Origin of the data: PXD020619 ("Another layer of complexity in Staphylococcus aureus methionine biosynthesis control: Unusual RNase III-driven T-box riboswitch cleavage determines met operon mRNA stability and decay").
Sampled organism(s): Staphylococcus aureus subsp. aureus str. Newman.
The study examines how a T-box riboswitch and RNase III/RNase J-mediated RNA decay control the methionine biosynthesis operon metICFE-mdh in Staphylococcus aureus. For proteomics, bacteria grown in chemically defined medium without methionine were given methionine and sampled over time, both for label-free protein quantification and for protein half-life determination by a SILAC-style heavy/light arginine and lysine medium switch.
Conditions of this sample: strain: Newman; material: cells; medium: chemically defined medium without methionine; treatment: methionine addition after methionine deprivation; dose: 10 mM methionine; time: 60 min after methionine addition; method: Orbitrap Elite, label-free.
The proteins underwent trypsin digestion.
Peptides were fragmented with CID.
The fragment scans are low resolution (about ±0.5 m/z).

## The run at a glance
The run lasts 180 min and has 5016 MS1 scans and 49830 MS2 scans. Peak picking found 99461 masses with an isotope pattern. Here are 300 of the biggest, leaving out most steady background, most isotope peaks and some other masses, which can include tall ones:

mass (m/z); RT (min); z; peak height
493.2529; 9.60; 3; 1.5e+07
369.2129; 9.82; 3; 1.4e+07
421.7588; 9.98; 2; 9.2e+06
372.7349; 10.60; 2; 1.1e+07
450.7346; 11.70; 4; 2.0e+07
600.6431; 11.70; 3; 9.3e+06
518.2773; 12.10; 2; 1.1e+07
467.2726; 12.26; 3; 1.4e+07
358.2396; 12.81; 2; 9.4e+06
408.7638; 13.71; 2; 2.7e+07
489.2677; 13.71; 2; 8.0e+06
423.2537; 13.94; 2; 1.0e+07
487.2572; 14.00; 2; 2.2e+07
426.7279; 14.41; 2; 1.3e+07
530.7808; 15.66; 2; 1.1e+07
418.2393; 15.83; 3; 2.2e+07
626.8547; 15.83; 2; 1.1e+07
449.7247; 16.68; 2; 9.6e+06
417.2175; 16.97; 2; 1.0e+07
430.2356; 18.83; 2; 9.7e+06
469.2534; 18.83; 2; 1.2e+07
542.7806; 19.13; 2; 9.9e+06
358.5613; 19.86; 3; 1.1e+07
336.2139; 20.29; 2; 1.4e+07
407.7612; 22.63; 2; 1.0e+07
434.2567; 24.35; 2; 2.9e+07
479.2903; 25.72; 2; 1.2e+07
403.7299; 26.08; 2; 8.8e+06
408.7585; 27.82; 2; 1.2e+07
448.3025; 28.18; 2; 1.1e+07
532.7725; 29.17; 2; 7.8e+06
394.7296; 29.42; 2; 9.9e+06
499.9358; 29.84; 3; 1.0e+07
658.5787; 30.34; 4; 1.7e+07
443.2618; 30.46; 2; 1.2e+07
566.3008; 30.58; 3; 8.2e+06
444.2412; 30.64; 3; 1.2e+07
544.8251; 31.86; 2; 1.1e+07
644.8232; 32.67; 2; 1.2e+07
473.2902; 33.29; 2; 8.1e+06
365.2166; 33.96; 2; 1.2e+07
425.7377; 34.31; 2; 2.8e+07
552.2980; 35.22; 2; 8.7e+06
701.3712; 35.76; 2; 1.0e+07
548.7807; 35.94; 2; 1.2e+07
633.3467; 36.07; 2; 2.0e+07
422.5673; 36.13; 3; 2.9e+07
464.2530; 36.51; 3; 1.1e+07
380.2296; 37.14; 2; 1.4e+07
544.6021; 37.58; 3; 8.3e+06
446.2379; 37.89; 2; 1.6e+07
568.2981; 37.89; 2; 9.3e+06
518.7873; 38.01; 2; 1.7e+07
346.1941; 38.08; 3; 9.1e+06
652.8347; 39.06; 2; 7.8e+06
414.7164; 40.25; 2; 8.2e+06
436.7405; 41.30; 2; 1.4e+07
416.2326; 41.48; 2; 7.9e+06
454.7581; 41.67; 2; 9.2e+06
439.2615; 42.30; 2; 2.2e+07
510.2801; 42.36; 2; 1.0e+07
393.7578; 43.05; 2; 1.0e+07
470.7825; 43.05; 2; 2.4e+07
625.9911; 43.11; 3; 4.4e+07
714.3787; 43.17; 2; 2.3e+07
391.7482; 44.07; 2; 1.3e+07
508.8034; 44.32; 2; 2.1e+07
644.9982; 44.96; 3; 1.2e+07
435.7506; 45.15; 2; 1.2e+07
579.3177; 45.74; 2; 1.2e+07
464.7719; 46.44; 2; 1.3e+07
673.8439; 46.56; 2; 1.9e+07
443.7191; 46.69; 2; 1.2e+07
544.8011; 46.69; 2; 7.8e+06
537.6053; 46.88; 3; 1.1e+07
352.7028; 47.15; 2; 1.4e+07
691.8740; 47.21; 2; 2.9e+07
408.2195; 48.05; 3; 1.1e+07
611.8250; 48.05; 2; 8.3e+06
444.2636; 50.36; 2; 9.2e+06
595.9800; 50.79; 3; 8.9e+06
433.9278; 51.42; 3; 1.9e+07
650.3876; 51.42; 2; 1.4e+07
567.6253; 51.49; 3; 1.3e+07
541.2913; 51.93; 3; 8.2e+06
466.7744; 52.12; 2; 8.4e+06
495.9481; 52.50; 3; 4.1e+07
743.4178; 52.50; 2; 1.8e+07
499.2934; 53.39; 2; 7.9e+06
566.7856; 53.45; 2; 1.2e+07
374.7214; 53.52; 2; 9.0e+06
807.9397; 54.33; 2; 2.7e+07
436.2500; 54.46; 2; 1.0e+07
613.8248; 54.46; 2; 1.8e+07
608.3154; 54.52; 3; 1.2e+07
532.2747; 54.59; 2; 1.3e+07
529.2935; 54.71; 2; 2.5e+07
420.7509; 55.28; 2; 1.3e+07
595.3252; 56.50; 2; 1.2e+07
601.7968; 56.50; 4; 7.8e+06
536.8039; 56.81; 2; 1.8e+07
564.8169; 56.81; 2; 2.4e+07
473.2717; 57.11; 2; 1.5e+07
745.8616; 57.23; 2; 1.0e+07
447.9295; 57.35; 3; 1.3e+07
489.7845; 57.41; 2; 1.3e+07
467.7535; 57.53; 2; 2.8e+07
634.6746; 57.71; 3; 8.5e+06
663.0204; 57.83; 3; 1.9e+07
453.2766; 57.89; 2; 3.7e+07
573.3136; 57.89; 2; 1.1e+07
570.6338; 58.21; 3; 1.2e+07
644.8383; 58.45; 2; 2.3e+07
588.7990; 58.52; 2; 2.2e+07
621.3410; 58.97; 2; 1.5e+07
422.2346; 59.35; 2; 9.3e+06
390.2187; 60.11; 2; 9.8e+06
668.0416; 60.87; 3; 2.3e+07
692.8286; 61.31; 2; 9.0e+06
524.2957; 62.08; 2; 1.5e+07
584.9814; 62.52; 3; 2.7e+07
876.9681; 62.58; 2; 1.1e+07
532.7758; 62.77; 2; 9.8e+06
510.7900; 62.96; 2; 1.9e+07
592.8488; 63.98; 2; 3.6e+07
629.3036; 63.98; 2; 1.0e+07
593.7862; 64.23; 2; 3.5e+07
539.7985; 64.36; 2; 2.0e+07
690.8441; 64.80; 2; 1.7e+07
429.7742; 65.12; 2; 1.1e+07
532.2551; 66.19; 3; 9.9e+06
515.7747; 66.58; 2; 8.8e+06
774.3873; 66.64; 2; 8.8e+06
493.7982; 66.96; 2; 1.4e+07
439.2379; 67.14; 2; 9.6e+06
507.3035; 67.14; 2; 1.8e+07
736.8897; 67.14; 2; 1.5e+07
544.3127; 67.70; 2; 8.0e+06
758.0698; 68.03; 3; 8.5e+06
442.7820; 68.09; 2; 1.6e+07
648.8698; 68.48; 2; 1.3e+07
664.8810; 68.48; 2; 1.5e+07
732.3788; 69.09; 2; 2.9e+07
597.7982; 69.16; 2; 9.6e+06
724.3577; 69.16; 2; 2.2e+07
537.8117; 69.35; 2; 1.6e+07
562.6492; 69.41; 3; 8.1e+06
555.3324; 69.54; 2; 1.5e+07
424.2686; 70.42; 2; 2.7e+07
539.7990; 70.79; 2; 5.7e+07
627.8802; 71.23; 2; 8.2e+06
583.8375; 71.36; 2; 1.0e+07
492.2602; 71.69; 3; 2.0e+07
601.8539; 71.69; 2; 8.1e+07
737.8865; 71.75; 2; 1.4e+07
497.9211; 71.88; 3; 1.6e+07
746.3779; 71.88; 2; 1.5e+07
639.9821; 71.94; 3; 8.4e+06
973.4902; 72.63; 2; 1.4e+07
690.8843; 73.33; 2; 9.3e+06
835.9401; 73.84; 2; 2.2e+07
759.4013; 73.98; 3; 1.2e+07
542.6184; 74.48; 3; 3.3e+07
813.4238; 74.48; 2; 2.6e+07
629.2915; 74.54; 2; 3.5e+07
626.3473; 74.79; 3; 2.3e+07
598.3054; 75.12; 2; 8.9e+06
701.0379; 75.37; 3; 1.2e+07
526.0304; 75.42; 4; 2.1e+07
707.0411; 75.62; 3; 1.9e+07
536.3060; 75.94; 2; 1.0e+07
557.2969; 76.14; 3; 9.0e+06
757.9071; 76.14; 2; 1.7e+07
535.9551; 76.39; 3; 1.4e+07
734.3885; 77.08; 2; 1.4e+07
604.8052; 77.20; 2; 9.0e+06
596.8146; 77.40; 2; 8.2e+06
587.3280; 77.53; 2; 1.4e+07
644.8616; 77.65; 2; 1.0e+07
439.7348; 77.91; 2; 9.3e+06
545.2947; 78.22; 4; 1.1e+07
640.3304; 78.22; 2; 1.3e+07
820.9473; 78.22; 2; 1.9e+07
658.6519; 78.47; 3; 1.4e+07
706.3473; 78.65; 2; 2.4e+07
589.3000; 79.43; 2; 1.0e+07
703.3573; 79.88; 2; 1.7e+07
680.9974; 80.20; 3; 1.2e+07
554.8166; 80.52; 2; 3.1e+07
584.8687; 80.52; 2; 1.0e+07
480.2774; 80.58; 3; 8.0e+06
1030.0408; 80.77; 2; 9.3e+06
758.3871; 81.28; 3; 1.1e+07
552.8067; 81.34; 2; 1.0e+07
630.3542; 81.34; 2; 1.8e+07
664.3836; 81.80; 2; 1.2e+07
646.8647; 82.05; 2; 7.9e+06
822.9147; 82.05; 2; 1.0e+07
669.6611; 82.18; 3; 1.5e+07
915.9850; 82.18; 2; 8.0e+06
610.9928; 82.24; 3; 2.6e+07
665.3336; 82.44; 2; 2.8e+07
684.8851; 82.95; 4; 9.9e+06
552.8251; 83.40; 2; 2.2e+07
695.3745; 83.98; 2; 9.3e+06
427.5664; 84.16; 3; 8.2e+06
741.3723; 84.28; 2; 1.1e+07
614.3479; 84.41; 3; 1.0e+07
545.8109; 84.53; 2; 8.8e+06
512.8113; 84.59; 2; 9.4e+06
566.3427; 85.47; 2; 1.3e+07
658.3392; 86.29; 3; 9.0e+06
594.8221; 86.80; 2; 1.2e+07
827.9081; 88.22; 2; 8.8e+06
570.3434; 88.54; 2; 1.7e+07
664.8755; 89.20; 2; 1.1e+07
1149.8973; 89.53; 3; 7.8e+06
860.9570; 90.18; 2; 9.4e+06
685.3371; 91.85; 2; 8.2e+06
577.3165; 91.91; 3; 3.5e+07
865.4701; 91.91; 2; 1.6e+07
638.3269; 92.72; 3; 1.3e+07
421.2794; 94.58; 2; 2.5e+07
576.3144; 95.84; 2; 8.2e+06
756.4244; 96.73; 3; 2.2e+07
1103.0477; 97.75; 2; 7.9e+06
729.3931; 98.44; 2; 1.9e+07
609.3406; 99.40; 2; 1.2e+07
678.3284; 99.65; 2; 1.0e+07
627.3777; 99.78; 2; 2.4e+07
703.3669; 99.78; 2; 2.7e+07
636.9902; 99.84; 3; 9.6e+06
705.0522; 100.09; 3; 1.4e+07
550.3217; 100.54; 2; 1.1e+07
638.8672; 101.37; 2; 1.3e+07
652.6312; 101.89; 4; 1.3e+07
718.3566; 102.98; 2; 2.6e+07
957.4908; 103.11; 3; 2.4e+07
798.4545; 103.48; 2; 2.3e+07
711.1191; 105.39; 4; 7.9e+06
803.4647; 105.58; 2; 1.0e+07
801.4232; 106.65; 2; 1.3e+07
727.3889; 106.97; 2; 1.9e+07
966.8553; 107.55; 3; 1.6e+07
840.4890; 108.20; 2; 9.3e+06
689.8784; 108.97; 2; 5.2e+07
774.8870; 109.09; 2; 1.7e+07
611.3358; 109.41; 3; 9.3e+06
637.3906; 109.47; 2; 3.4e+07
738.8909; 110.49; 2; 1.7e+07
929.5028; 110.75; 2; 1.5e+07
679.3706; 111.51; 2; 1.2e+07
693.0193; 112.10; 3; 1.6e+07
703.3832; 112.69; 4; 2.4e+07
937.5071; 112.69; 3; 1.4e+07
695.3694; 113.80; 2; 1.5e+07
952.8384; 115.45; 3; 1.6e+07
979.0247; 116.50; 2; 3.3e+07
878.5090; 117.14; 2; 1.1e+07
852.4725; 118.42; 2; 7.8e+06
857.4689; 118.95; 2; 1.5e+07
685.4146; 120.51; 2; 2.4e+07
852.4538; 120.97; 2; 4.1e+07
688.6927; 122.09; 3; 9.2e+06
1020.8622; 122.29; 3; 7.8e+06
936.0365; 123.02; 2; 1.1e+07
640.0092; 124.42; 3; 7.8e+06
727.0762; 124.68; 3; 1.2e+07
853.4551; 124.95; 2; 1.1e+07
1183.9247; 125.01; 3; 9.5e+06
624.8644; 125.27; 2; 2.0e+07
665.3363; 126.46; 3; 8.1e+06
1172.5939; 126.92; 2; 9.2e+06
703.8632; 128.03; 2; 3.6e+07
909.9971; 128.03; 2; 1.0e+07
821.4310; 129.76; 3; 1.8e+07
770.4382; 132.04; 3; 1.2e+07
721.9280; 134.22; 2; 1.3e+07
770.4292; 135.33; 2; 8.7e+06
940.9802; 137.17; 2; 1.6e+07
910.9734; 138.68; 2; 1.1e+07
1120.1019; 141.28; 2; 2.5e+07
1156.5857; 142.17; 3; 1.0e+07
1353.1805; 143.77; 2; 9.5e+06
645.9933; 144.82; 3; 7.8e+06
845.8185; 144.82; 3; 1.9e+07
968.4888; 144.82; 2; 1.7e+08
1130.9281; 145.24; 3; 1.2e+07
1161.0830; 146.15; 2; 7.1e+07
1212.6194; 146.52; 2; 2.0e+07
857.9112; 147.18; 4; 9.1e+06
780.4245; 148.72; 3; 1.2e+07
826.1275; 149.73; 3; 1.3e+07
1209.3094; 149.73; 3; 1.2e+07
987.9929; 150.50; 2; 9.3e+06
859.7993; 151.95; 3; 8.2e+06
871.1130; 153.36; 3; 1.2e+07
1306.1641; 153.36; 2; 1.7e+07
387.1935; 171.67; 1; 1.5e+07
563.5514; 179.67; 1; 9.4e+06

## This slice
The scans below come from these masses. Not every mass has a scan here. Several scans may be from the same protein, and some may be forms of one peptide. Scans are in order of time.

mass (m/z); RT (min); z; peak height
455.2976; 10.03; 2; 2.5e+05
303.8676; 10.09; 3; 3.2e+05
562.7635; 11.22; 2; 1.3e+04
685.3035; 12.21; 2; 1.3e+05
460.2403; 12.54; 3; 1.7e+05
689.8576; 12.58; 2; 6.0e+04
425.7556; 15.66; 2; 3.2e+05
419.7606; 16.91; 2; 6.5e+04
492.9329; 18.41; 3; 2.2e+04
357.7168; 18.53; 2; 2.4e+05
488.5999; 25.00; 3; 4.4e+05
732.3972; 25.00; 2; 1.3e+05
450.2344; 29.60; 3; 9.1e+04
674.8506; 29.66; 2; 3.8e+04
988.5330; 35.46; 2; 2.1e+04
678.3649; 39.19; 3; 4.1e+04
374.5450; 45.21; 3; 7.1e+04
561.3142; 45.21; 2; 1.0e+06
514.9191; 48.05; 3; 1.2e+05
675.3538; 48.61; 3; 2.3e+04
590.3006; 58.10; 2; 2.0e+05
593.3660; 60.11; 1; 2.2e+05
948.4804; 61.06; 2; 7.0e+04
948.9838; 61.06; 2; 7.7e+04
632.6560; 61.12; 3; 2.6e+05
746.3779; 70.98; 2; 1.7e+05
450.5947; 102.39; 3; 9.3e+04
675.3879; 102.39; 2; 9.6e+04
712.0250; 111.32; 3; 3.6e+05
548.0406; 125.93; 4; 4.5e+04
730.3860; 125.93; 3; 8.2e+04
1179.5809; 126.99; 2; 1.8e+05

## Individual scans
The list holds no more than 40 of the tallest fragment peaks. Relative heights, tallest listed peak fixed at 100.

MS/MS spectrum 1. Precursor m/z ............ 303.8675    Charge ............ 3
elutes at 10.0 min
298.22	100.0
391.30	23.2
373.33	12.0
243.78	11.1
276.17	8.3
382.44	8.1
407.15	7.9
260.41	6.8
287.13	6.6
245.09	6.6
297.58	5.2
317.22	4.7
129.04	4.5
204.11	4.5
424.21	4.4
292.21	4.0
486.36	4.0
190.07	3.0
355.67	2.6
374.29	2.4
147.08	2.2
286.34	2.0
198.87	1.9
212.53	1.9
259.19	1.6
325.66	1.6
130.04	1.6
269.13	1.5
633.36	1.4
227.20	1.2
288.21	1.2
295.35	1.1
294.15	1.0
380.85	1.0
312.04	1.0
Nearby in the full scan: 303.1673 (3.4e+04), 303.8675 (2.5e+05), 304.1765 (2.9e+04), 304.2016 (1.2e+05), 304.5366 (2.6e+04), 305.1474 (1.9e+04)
Peak annotations:
m/z 147.08: y1
m/z 373.33: y3
m/z 486.36: y4
m/z 243.78: y4^2
m/z 355.67: y6^2
m/z 391.30: y7^2
m/z 287.13: b3
m/z 424.21: b4
m/z 129.04: y1-18
m/z 407.15: b4-17
m/z 382.44: b7^2 or y7-18^2
m/z 298.22: p-18^3
m/z 374.29: y3+i
Match: KASHILIK
ID confidence: 0.99

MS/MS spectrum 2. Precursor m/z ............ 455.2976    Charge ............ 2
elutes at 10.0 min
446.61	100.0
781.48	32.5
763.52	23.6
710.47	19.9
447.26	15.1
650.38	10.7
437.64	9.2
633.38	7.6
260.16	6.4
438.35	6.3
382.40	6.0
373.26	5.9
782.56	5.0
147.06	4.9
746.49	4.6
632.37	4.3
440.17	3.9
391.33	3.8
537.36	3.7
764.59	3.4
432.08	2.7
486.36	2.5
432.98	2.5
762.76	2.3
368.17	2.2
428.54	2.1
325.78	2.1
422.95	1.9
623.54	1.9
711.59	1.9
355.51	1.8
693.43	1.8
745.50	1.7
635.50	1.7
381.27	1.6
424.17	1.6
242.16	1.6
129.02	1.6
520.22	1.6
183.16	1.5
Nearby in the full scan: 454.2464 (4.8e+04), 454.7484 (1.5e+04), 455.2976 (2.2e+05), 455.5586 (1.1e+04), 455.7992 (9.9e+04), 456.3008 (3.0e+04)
Same neutral mass as scan 1, at another charge and at about the same time. Shared peaks include that scan's y1, y3, y4 and y7^2.
Peak annotations:
m/z 147.06: y1
m/z 260.16: y2
m/z 373.26: y3
m/z 486.36: y4
m/z 710.47: y6
m/z 781.48: y7
m/z 391.33: y7^2
m/z 537.36: b5
m/z 650.38: b6
m/z 763.52: b7
m/z 632.37: b6-18
m/z 633.38: b6-17
m/z 745.50: b7-18
m/z 746.49: b7-17
m/z 446.61: p-18^2
m/z 447.26: p-17^2
m/z 711.59: y6+i
m/z 764.59: b7+i
m/z 782.56: y7+i
Match: KASHILIK
ID confidence: 0.99

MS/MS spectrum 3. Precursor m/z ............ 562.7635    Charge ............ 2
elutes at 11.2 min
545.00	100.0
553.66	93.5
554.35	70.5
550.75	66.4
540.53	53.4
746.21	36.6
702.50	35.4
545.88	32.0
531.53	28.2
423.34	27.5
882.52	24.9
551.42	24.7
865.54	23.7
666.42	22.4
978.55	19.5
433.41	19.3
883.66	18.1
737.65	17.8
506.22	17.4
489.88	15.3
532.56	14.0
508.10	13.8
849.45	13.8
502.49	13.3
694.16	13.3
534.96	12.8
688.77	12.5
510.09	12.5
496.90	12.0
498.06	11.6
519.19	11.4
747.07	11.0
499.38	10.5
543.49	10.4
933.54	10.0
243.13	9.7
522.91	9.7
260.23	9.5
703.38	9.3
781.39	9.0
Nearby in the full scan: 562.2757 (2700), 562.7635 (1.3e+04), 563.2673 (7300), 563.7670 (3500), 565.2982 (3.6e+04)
Peak annotations:
m/z 423.34: y3
m/z 666.42: y5
m/z 781.39: y6
m/z 882.52: y7
m/z 243.13: b2
m/z 702.50: b6
m/z 849.45: b7
m/z 978.55: b8
m/z 553.66: p-18^2
m/z 703.38: b6+i
m/z 883.66: y7+i
Match: (cam)-GQTDKDFEK
ID confidence: 0.70
Next best: none of these, 0.30

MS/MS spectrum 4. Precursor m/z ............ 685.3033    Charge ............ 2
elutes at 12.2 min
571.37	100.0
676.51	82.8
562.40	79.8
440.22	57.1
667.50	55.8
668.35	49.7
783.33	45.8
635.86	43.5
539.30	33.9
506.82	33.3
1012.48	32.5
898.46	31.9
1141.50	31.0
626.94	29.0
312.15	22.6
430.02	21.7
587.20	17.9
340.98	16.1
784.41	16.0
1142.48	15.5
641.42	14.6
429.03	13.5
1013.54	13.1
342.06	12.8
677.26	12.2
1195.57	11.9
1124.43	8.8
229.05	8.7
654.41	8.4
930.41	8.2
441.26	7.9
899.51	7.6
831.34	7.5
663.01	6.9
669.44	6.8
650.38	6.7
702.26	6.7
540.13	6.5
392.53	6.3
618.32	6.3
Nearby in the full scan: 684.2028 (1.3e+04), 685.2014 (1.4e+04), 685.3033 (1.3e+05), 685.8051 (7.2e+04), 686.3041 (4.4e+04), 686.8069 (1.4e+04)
Peak annotations:
m/z 312.15: y2
m/z 440.22: y3
m/z 539.30: y4
m/z 668.35: y5
m/z 783.33: y6
m/z 392.53: y6^2
m/z 898.46: y7
m/z 1012.48: y8
m/z 506.82: y8^2
m/z 1141.50: y9
m/z 571.37: y9^2
m/z 635.86: y10^2
m/z 229.05: b2
m/z 587.20: b5
m/z 702.26: b6
m/z 831.34: b7
m/z 930.41: b8
m/z 1195.57: b10
m/z 650.38: y5-18
m/z 1124.43: y9-17
m/z 562.40: y9-18^2
m/z 626.94: y10-18^2
m/z 676.51: p-18^2
m/z 677.26: p-17^2
m/z 441.26: y3+i
m/z 540.13: y4+i
m/z 669.44: y5+i
m/z 784.41: y6+i
m/z 899.51: y7+i
m/z 1013.54: y8+i
m/z 1142.48: y9+i
Match: VEENDDEVQHR
ID confidence: 0.99

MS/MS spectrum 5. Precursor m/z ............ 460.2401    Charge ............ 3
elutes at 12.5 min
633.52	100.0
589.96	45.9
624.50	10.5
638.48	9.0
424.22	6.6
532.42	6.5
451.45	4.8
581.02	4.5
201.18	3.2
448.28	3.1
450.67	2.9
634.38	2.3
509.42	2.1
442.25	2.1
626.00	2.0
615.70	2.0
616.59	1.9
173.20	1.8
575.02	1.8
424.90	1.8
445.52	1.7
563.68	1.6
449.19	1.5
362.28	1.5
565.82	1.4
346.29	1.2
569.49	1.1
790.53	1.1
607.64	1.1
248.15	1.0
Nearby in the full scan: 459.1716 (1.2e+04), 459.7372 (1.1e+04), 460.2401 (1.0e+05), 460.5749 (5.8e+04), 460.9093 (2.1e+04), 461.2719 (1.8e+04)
Peak annotations:
m/z 424.22: y7^2
m/z 589.96: y10^2
m/z 633.52: y11^2
m/z 201.18: b2
m/z 509.42: b9^2
m/z 581.02: y10-18^2
m/z 624.50: y11-18^2
Match: ISDSEIKEDSKK
ID confidence: 0.99

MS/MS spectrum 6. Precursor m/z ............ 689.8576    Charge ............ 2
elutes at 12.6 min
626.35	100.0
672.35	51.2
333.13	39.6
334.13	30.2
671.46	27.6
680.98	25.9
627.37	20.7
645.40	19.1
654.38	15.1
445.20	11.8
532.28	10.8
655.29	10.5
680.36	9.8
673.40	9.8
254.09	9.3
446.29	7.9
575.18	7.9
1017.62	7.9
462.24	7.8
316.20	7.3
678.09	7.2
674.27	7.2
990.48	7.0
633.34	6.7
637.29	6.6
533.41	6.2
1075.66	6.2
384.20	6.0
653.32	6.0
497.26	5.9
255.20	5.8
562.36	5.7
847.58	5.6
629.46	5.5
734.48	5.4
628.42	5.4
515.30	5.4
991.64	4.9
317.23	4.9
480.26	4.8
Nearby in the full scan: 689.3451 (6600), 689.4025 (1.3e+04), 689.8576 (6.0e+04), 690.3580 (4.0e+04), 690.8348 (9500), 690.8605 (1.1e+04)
Peak annotations:
m/z 734.48: y6
m/z 847.58: y7
m/z 633.34: y11^2
m/z 316.20: b3
m/z 532.28: b5
m/z 645.40: b6
m/z 1017.62: b9
m/z 680.98: p-18^2
Match: ISDSEIKEDSKK
ID confidence: 0.90

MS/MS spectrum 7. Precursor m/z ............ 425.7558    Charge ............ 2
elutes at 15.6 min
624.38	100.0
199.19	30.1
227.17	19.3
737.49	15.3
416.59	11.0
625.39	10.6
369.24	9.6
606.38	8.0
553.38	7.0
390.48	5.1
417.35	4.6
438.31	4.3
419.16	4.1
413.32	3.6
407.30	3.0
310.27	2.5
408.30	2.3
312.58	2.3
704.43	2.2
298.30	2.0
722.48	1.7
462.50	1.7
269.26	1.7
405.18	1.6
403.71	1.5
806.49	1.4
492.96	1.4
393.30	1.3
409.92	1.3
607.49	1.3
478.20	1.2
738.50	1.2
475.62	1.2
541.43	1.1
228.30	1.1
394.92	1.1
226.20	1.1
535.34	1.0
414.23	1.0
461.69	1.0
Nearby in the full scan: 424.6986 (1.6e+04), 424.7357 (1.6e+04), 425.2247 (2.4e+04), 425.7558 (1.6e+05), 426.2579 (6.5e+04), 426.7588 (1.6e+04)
Peak annotations:
m/z 310.27: y2
m/z 438.31: y3
m/z 553.38: y4
m/z 624.38: y5
m/z 737.49: y6
m/z 369.24: y6^2
m/z 227.17: b2
m/z 298.30: b3
m/z 413.32: b4
m/z 704.43: b6
m/z 606.38: y5-18
m/z 199.19: a2
m/z 416.59: p-18^2
m/z 414.23: b4+i
m/z 607.49: y5-18+i
m/z 625.39: y5+i
m/z 738.50: y6+i
Match: ILADKYK
ID confidence: 0.99

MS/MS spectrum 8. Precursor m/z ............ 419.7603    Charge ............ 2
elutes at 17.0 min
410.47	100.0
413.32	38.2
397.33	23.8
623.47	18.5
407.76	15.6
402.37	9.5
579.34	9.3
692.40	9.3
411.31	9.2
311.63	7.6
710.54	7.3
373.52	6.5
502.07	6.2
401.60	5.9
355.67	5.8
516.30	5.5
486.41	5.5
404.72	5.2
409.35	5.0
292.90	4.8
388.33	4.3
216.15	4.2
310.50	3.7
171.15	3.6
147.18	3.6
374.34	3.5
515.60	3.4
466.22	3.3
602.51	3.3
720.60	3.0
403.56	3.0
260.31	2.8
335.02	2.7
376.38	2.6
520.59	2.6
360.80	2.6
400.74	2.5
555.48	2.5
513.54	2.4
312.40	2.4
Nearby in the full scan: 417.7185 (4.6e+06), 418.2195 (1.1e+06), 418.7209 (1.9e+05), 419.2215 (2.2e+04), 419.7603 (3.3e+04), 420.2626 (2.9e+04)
Compared with scan 2, this peptide measures about 71.07 Da lighter. Recurring here: that scan's y1, y2, y4 and y6. Moved by the same mass: scan 2's b5 to 466.22 (b4 here), b6 to 579.34 (b5 here), b7 to 692.40 (b6 here).
Peak annotations:
m/z 147.18: y1
m/z 260.31: y2
m/z 486.41: y4
m/z 623.47: y5
m/z 710.54: y6
m/z 216.15: b2
m/z 466.22: b4
m/z 579.34: b5
m/z 692.40: b6
m/z 410.47: p-18^2
Match: (cam)-ASHILIK
ID confidence: 0.85
Next best: none of these, 0.15

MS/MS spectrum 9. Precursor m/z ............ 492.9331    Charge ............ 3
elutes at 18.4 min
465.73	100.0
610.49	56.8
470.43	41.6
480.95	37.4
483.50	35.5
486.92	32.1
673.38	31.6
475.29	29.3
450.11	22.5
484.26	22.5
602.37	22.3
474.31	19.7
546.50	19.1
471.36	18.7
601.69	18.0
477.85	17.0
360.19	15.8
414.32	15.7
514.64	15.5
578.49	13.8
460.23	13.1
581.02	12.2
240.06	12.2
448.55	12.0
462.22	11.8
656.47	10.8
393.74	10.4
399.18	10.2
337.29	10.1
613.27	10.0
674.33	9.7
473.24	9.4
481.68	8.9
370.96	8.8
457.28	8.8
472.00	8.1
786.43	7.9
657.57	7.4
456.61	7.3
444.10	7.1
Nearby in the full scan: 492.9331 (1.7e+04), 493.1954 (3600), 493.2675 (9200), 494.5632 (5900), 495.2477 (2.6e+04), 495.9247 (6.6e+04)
Peak annotations:
m/z 360.19: y3
m/z 473.24: y4
m/z 602.37: y5
m/z 673.38: y6
m/z 786.43: y7
m/z 546.50: y10^2
m/z 610.49: y11^2
m/z 450.11: y12^3
m/z 240.06: b2-18
m/z 337.29: y6^2 or b6-18^2
m/z 393.74: y7^2 or b7-18^2
m/z 486.92: p-18^3
Match: EKQGM(ox)TLAELGRK
ID confidence: 0.99

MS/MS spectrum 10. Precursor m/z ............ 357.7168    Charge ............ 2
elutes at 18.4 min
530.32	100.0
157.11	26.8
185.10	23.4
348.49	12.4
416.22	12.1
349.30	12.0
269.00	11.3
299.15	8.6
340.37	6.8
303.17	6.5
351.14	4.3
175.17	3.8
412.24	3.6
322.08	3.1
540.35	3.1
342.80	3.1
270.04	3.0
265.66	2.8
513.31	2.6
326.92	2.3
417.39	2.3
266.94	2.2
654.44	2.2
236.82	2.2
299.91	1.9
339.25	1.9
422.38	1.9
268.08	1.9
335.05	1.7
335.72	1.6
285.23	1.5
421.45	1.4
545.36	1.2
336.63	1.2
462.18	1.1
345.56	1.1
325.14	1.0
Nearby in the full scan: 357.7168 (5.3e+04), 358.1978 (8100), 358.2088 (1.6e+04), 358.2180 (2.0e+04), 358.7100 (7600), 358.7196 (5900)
Peak annotations:
m/z 175.17: y1
m/z 416.22: y4
m/z 530.32: y5
m/z 265.66: y5^2
m/z 185.10: b2
m/z 299.15: b3
m/z 540.35: b6
m/z 513.31: y5-17
m/z 157.11: a2 or y1-18
m/z 348.49: p-18^2
m/z 417.39: y4+i
Match: ALNGAIR
ID confidence: 0.70
Next best: none of these, 0.30

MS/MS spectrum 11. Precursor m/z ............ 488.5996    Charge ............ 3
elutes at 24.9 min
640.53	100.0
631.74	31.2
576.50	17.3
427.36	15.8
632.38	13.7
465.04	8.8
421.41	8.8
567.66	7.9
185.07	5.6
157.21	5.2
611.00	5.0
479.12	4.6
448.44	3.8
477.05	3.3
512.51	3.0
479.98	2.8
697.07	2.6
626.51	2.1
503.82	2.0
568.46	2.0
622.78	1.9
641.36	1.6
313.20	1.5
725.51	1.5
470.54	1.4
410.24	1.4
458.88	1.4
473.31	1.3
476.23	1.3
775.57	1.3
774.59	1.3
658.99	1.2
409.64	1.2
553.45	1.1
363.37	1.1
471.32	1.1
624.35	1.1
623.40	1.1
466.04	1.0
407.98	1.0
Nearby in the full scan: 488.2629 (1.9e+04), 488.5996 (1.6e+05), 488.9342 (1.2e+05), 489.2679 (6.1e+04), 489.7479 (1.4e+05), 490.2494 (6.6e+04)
Peak annotations:
m/z 448.44: y8^2
m/z 512.51: y9^2
m/z 576.50: y10^2
m/z 640.53: y11^2
m/z 427.36: y11^3
m/z 697.07: y12^2
m/z 465.04: y12^3
m/z 185.07: b2
m/z 626.51: b6
m/z 631.74: y11-18^2 or y11-17^2
Match: ALQQQGLTADKYK
ID confidence: 0.99

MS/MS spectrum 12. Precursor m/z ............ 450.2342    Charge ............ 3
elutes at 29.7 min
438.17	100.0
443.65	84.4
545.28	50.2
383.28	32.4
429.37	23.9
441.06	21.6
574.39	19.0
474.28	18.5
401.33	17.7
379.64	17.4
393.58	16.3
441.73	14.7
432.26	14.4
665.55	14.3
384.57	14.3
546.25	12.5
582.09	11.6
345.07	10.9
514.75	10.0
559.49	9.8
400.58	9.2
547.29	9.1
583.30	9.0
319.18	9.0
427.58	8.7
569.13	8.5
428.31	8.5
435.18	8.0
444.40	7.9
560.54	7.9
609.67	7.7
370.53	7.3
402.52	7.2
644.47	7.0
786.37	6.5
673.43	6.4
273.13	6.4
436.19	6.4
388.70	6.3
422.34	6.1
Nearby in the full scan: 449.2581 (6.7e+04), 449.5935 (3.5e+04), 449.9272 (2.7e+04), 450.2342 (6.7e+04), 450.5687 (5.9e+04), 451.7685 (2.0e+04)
Relative to scan 9, the neutral mass is about 128.10 Da lighter. Shifted by that mass: scan 9's y4 to 345.07 (y3 here), y5 to 474.28 (y4 here), y6 to 545.28 (y5 here).
Peak annotations:
m/z 345.07: y3
m/z 474.28: y4
m/z 545.28: y5
m/z 273.13: y5^2
m/z 438.17: b8^2
m/z 559.49: b10^2
m/z 786.37: b7-18
m/z 429.37: b8-18^2
m/z 444.40: p-18^3
Match: EKQGM(ox)TLAELGR
ID confidence: 0.99

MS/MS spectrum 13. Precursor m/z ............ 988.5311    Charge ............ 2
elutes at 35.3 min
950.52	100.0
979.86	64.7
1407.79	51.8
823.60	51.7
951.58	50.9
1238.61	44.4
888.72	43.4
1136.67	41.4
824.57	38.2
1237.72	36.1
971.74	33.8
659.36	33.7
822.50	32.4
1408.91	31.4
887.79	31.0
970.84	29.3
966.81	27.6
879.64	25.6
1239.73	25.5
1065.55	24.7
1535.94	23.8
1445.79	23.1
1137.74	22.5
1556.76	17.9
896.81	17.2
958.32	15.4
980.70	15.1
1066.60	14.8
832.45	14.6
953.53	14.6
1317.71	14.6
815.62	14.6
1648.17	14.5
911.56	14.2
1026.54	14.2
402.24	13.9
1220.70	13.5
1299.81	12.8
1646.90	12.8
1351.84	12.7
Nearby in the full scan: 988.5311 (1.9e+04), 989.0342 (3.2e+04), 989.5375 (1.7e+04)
Peak annotations:
m/z 402.24: y3
m/z 659.36: y5
m/z 822.50: y6
m/z 950.52: y7
m/z 1065.55: y8
m/z 1136.67: y9
m/z 1237.72: y10
m/z 1407.79: y12
m/z 1535.94: y13
m/z 832.45: y14^2
m/z 896.81: y15^2
m/z 911.56: b9
m/z 1026.54: b10
m/z 1317.71: b12
m/z 1445.79: b13
m/z 1220.70: y10-17
m/z 1646.90: y14-17
m/z 1299.81: b12-18
m/z 1556.76: b14-18
m/z 979.86: p-18^2
m/z 951.58: y7+i
m/z 1066.60: y8+i
m/z 1137.74: y9+i
m/z 1408.91: y12+i
Match: ALQQQGLTADKYKENLR
ID confidence: 0.99

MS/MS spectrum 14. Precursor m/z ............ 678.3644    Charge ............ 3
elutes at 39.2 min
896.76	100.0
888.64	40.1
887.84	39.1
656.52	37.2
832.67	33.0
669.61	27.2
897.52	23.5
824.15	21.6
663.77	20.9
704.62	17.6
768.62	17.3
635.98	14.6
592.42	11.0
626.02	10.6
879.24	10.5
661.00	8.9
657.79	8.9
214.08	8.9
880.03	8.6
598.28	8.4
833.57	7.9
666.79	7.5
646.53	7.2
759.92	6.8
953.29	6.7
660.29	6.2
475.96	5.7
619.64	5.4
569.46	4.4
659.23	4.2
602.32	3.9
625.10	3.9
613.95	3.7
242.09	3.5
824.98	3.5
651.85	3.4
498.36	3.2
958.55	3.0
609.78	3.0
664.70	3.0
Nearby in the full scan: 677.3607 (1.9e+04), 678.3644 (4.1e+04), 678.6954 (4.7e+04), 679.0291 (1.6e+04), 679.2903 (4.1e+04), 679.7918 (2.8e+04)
Relative to scan 13, the neutral mass is about 57.02 Da heavier. The peaks in common include that scan's y5, y14^2 and y15^2.
Peak annotations:
m/z 659.23: y5
m/z 619.64: y10^2
m/z 704.62: y12^2
m/z 768.62: y13^2
m/z 832.67: y14^2
m/z 896.76: y15^2
m/z 953.29: y16^2
m/z 635.98: y16^3
m/z 242.09: b2
m/z 498.36: b4
m/z 214.08: a2
m/z 598.28: y15^3 or a5
Match: (cam)-ALQQQGLTADKYKENLR
ID confidence: 0.80
Next best: none of these, 0.20

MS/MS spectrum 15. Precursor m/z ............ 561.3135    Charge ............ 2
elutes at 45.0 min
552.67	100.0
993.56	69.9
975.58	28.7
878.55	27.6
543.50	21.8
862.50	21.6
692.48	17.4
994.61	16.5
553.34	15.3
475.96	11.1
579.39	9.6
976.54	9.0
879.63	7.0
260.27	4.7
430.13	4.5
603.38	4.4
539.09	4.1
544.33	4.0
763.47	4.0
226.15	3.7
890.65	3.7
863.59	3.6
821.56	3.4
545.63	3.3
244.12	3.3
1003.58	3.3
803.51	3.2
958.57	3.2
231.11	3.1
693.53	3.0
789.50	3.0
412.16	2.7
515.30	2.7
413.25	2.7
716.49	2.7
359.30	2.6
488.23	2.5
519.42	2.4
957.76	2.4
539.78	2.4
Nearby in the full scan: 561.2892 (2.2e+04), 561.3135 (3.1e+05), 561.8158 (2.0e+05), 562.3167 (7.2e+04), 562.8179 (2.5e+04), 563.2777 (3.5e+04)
Peak annotations:
m/z 260.27: y2
m/z 359.30: y3
m/z 579.39: y5
m/z 692.48: y6
m/z 821.56: y7
m/z 878.55: y8
m/z 993.56: y9
m/z 244.12: b2
m/z 430.13: b4
m/z 543.50: b5
m/z 763.47: b7
m/z 862.50: b8
m/z 975.58: b9
m/z 803.51: y7-18
m/z 226.15: b2-18
m/z 412.16: b4-18
m/z 958.57: b9-17
m/z 515.30: a5
m/z 552.67: p-18^2
m/z 544.33: b5+i
m/z 693.53: y6+i
m/z 863.59: b8+i
m/z 879.63: y8+i
m/z 994.61: y9+i
Match: KDGELGYVLK
ID confidence: 0.99

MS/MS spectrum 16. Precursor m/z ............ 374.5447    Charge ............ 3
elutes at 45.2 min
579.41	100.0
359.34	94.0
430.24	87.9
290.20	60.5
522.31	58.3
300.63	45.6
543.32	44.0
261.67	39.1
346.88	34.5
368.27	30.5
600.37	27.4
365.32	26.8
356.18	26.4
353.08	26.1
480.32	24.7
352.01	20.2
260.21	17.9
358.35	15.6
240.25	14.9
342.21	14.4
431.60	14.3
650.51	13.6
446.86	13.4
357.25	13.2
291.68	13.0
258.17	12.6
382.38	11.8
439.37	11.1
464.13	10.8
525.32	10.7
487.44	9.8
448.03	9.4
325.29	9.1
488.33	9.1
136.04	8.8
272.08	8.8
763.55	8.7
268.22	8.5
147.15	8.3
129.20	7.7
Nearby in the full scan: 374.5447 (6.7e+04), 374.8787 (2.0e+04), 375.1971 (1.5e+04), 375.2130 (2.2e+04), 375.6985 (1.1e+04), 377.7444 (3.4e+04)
The same neutral mass as scan 15, at another charge and at about the same time. Recurring here: scan 15's b4, b5, b7, y2, y3 and y5.
Peak annotations:
m/z 147.15: y1
m/z 260.21: y2
m/z 359.34: y3
m/z 522.31: y4
m/z 261.67: y4^2
m/z 579.41: y5
m/z 290.20: y5^2
m/z 346.88: y6^2
m/z 430.24: b4
m/z 543.32: b5
m/z 272.08: b5^2
m/z 600.37: b6
m/z 300.63: b6^2
m/z 763.55: b7
m/z 382.38: b7^2
m/z 129.20: y1-18
m/z 525.32: b5-18
m/z 291.68: b6-18^2
m/z 136.04: immonium Y
Match: KDGELGYVLK
ID confidence: 0.99

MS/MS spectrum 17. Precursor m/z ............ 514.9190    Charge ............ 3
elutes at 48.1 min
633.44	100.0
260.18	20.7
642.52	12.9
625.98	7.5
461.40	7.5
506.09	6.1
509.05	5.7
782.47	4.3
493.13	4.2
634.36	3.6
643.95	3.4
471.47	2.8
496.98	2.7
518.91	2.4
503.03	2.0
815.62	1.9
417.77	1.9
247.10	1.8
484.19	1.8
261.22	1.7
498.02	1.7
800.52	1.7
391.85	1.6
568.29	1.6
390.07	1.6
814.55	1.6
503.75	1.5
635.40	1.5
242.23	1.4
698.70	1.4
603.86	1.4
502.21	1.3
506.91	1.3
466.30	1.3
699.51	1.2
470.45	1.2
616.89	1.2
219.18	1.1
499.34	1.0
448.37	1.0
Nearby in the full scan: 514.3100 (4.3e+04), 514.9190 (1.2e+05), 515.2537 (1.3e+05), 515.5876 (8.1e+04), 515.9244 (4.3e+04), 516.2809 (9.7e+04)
Peak annotations:
m/z 260.18: y2
m/z 461.40: y7^2
m/z 518.91: y8^2
m/z 625.98: y10^2
m/z 642.52: b10^2
m/z 633.44: b10-18^2
m/z 509.05: p-18^3
Match: EYDVDFKDRDIK
ID confidence: 0.98

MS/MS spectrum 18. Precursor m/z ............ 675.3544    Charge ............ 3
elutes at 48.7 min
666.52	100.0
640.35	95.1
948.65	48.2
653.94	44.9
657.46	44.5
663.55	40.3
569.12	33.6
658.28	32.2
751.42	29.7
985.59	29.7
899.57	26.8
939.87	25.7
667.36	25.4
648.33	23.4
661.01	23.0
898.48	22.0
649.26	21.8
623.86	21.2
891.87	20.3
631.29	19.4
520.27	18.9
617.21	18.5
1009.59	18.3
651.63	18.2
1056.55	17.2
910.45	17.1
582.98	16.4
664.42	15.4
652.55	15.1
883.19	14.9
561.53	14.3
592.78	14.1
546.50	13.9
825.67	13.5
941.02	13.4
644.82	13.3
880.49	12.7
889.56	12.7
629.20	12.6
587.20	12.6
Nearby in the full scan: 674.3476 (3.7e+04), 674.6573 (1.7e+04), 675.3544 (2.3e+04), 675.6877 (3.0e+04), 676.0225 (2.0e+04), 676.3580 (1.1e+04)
Peak annotations:
m/z 751.42: y6
m/z 898.48: y7
m/z 985.59: y8
m/z 1056.55: y9
m/z 891.87: y16^2
m/z 948.65: y17^2
m/z 880.49: y7-18
Match: KIGKDQIANASFTEM(ox)LNK
ID confidence: 0.90

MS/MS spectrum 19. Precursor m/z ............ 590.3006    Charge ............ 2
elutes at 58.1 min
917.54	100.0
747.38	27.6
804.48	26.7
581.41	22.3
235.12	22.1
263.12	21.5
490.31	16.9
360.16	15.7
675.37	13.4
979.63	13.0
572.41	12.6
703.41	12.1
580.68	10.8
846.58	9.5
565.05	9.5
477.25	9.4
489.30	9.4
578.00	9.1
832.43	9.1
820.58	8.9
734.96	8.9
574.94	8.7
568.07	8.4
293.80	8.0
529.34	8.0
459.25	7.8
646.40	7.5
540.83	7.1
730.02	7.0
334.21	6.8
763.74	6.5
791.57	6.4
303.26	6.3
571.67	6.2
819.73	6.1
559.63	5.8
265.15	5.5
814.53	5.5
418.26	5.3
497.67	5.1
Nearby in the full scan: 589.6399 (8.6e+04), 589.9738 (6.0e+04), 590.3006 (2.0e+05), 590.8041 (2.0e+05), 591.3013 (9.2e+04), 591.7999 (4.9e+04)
Peak annotations: no ion series assigned
Match: none found

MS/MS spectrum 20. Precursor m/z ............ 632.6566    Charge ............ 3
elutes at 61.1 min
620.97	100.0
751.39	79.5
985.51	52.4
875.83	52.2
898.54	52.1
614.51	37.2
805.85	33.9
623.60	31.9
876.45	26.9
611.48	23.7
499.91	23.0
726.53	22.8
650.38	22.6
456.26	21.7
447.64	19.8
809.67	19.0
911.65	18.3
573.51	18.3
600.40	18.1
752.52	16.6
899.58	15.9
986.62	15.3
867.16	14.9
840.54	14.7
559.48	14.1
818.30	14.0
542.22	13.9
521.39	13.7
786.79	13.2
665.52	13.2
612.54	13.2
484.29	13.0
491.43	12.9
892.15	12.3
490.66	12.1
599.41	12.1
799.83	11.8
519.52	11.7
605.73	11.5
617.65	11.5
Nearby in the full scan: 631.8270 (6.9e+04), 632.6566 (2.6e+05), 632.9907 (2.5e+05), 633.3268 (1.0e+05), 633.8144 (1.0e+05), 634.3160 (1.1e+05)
Against scan 18, this peptide measures about 128.09 Da lighter. The peaks in common include that scan's y6, y7, y8 and y16^2.
Peak annotations:
m/z 521.39: y4
m/z 650.38: y5
m/z 751.39: y6
m/z 898.54: y7
m/z 985.51: y8
m/z 892.15: y16^2
m/z 726.53: b7
m/z 840.54: b8
m/z 911.65: b9
m/z 456.26: b9^2
m/z 499.91: b10^2
m/z 573.51: b11^2
m/z 623.60: b12^2
m/z 875.83: b16^2
m/z 809.67: b15-18^2
m/z 752.52: y6+i
m/z 899.58: y7+i
m/z 986.62: y8+i
Match: IGKDQIANASFTEM(ox)LNK
ID confidence: 0.99

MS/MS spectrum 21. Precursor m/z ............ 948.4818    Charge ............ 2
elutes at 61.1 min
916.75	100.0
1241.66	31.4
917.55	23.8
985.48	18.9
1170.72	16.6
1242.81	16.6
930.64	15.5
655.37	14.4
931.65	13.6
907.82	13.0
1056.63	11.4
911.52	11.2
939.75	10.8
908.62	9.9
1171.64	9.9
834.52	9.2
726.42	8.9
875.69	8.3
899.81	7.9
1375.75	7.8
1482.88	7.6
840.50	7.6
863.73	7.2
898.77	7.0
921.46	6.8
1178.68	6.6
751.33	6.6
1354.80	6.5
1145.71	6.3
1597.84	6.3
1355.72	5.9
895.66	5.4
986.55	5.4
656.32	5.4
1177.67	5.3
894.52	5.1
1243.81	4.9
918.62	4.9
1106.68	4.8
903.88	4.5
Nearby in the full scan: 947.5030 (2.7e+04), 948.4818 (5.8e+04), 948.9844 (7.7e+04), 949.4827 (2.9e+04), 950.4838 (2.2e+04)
Same neutral mass as scan 20, at another charge and at about the same time. Shared peaks include scan 20's b7, b8, b9, b16^2, y6 and y8.
Peak annotations:
m/z 751.33: y6
m/z 985.48: y8
m/z 1056.63: y9
m/z 1170.72: y10
m/z 1241.66: y11
m/z 1354.80: y12
m/z 1482.88: y13
m/z 1597.84: y14
m/z 863.73: y15^2
m/z 655.37: b6
m/z 726.42: b7
m/z 840.50: b8
m/z 911.52: b9
m/z 1145.71: b11
m/z 1375.75: b13
m/z 875.69: b16^2
m/z 894.52: b9-17
m/z 939.75: p-18^2
m/z 656.32: b6+i
m/z 986.55: y8+i
m/z 1171.64: y10+i
m/z 1242.81: y11+i
m/z 1355.72: y12+i
Match: IGKDQIANASFTEM(ox)LNK
ID confidence: 0.99

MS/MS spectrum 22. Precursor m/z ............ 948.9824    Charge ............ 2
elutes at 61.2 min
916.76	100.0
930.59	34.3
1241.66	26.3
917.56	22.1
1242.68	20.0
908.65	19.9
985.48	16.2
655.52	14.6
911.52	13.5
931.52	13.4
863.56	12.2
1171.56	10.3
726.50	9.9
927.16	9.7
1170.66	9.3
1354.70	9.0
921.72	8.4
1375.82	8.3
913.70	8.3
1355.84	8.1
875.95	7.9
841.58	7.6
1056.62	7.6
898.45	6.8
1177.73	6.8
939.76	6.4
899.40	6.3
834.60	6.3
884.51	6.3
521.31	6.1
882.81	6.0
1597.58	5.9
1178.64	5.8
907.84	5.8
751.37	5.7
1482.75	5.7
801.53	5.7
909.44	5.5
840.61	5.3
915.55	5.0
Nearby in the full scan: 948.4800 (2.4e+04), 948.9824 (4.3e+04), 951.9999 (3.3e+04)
Peak annotations:
m/z 521.31: y4
m/z 751.37: y6
m/z 898.45: y7
m/z 985.48: y8
m/z 1056.62: y9
m/z 1170.66: y10
m/z 1241.66: y11
m/z 1354.70: y12
m/z 1482.75: y13
m/z 863.56: y15^2
m/z 655.52: b6
m/z 726.50: b7
m/z 840.61: b8
m/z 911.52: b9
m/z 1375.82: b13
m/z 939.76: p-18^2
m/z 1242.68: y11+i
m/z 1355.84: y12+i
Match: IGKDQIANASFTEM(ox)LNK picked at isotope +1
ID confidence: 0.99

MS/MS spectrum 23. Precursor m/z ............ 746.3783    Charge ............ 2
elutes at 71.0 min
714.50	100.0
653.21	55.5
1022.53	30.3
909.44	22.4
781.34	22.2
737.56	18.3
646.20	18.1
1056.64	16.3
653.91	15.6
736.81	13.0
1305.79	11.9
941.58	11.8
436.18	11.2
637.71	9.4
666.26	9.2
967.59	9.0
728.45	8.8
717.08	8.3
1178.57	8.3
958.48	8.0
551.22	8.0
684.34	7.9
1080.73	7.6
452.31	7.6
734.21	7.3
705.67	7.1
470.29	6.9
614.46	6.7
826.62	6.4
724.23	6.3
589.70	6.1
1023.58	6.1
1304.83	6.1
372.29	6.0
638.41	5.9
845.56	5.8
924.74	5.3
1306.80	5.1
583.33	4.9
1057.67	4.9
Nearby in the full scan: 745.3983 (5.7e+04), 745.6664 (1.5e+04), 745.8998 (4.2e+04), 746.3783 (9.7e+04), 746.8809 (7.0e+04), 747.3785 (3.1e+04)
Peak annotations:
m/z 436.18: y3
m/z 551.22: y4
m/z 666.26: y5
m/z 781.34: y6
m/z 909.44: y7
m/z 1022.53: y8
m/z 1178.57: y10
m/z 470.29: b5
m/z 583.33: b6
m/z 826.62: b8
m/z 941.58: b9
m/z 1056.64: b10
m/z 452.31: b5-18
m/z 737.56: p-18^2
m/z 1023.58: y8+i
m/z 1057.67: b10+i
Match: SLLGVLKDDDM(ox)NR
ID confidence: 0.99

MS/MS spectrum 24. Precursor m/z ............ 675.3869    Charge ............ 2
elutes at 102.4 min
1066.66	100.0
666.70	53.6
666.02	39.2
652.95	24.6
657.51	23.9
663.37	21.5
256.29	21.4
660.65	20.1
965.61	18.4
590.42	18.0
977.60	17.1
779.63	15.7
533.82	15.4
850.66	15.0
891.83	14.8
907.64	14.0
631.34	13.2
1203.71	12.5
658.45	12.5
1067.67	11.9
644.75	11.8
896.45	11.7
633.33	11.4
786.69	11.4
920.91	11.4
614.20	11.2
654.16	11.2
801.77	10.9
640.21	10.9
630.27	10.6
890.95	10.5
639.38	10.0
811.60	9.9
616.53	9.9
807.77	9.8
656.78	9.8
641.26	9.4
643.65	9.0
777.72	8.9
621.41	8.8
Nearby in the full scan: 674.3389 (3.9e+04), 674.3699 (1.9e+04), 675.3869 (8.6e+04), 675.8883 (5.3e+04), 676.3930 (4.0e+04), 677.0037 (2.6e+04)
Peak annotations:
m/z 616.53: y5
m/z 779.63: y6
m/z 850.66: y7
m/z 965.61: y8
m/z 1066.66: y9
m/z 533.82: y9^2
m/z 590.42: y10^2
m/z 977.60: b8
m/z 1203.71: b10
m/z 256.29: a2
m/z 666.70: p-18^2
m/z 1067.67: y9+i
Match: (cam)-LLTDAYKDLLK
ID confidence: 0.80
Next best: none of these, 0.20

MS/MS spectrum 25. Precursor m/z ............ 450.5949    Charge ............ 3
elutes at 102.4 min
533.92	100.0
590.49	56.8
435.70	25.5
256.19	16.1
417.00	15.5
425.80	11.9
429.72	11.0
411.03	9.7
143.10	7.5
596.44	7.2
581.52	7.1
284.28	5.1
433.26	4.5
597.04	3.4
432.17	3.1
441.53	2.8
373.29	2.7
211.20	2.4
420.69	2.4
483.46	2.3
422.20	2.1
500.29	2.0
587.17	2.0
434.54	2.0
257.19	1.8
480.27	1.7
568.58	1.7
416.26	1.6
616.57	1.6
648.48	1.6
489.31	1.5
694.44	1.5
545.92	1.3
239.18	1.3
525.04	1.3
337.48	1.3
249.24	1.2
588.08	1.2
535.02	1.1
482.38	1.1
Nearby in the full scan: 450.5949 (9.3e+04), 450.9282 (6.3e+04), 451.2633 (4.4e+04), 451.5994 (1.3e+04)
Peak annotations:
m/z 373.29: y3
m/z 425.80: y7^2
m/z 483.46: y8^2
m/z 533.92: y9^2
m/z 590.49: y10^2
m/z 284.28: b2
m/z 500.29: b4
m/z 417.00: y7-18^2
m/z 581.52: y10-18^2
m/z 143.10: a1
m/z 256.19: a2
Match: (cam)-LLTDAYKDLLK
ID confidence: 0.85
Next best: none of these, 0.15

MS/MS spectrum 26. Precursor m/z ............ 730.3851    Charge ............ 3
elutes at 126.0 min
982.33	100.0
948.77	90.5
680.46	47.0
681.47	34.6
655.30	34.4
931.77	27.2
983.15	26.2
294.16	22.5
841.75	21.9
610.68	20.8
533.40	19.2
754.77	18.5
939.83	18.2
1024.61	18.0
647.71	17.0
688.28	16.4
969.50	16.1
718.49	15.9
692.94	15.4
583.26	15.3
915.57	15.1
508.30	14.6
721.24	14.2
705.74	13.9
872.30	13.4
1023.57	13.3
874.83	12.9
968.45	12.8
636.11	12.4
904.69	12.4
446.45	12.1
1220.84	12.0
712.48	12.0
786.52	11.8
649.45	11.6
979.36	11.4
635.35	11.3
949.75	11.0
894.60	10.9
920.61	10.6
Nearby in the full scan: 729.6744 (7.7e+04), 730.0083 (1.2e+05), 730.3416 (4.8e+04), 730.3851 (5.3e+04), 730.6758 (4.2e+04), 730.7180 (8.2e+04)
Peak annotations:
m/z 294.16: y2
m/z 508.30: y4
m/z 786.52: y6
m/z 915.57: y7
m/z 635.35: y10^2
m/z 583.26: y14^3
m/z 931.77: y15^2
m/z 982.33: y16^2
m/z 655.30: y16^3
m/z 920.61: b8
m/z 841.75: b14^2
m/z 948.77: b16^2
m/z 692.94: y11^2 or y17^3
Match: LLTDAYKDLLKEYDVDFK
ID confidence: 0.90

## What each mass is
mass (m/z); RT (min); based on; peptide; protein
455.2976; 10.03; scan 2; KASHILIK; prsA
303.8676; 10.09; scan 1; KASHILIK; prsA
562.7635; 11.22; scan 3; (cam)-GQTDKDFEK (uncertain); prsA, if the peptide is right
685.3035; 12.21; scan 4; VEENDDEVQHR; HTH cro/C1-type domain-containing protein (A0A0H3K604)
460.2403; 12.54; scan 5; ISDSEIKEDSKK; prsA
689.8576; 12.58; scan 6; ISDSEIKEDSKK; prsA
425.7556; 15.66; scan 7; ILADKYK; prsA
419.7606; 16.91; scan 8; (cam)-ASHILIK; prsA
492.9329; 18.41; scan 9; EKQGM(ox)TLAELGRK; HTH cro/C1-type domain-containing protein (A0A0H3K604)
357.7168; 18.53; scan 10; ALNGAIR (uncertain); Uncharacterized protein (A0A0H3KEM7), if the peptide is right
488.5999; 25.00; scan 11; ALQQQGLTADKYK; prsA
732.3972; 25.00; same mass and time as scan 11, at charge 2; ALQQQGLTADKYK; prsA
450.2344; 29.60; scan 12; EKQGM(ox)TLAELGR; HTH cro/C1-type domain-containing protein (A0A0H3K604)
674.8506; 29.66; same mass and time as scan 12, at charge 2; EKQGM(ox)TLAELGR; HTH cro/C1-type domain-containing protein (A0A0H3K604)
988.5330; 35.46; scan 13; ALQQQGLTADKYKENLR; prsA
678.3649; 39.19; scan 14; (cam)-ALQQQGLTADKYKENLR (uncertain); prsA, if the peptide is right
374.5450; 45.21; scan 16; KDGELGYVLK; prsA
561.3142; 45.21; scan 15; KDGELGYVLK; prsA
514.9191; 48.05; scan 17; EYDVDFKDRDIK; prsA
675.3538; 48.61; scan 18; KIGKDQIANASFTEM(ox)LNK; prsA
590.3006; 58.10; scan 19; unlabelled; -
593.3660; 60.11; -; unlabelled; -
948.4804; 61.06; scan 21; IGKDQIANASFTEM(ox)LNK; prsA
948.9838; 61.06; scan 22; IGKDQIANASFTEM(ox)LNK picked at isotope +1; prsA
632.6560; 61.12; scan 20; IGKDQIANASFTEM(ox)LNK; prsA
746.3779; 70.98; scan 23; SLLGVLKDDDM(ox)NR; Uncharacterized protein (A0A0H3KEM7)
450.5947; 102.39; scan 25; (cam)-LLTDAYKDLLK; prsA
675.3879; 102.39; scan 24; (cam)-LLTDAYKDLLK (uncertain); prsA, if the peptide is right
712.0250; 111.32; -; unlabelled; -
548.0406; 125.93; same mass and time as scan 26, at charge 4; LLTDAYKDLLKEYDVDFK; prsA
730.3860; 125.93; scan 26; LLTDAYKDLLKEYDVDFK; prsA
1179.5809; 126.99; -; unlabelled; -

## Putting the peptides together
- Scans 1, 2, 5, 6, 7, 8, 11, 13, 15, 16, 17, 18, 20, 21, 22, 25 and 26: 12 peptides of Foldase protein PrsA (prsA, A6QI23). These scans cover residues 49-73, 101-117, 132-150, 200-209 and 271-293 of its 320 residues. Scans 3, 14 and 24 may belong here too.
- Scans 4, 9 and 12: 3 peptides of HTH cro/C1-type domain-containing protein (NWMN_0266, A0A0H3K604). These scans cover residues 81-93 and 135-145 of its 173 residues.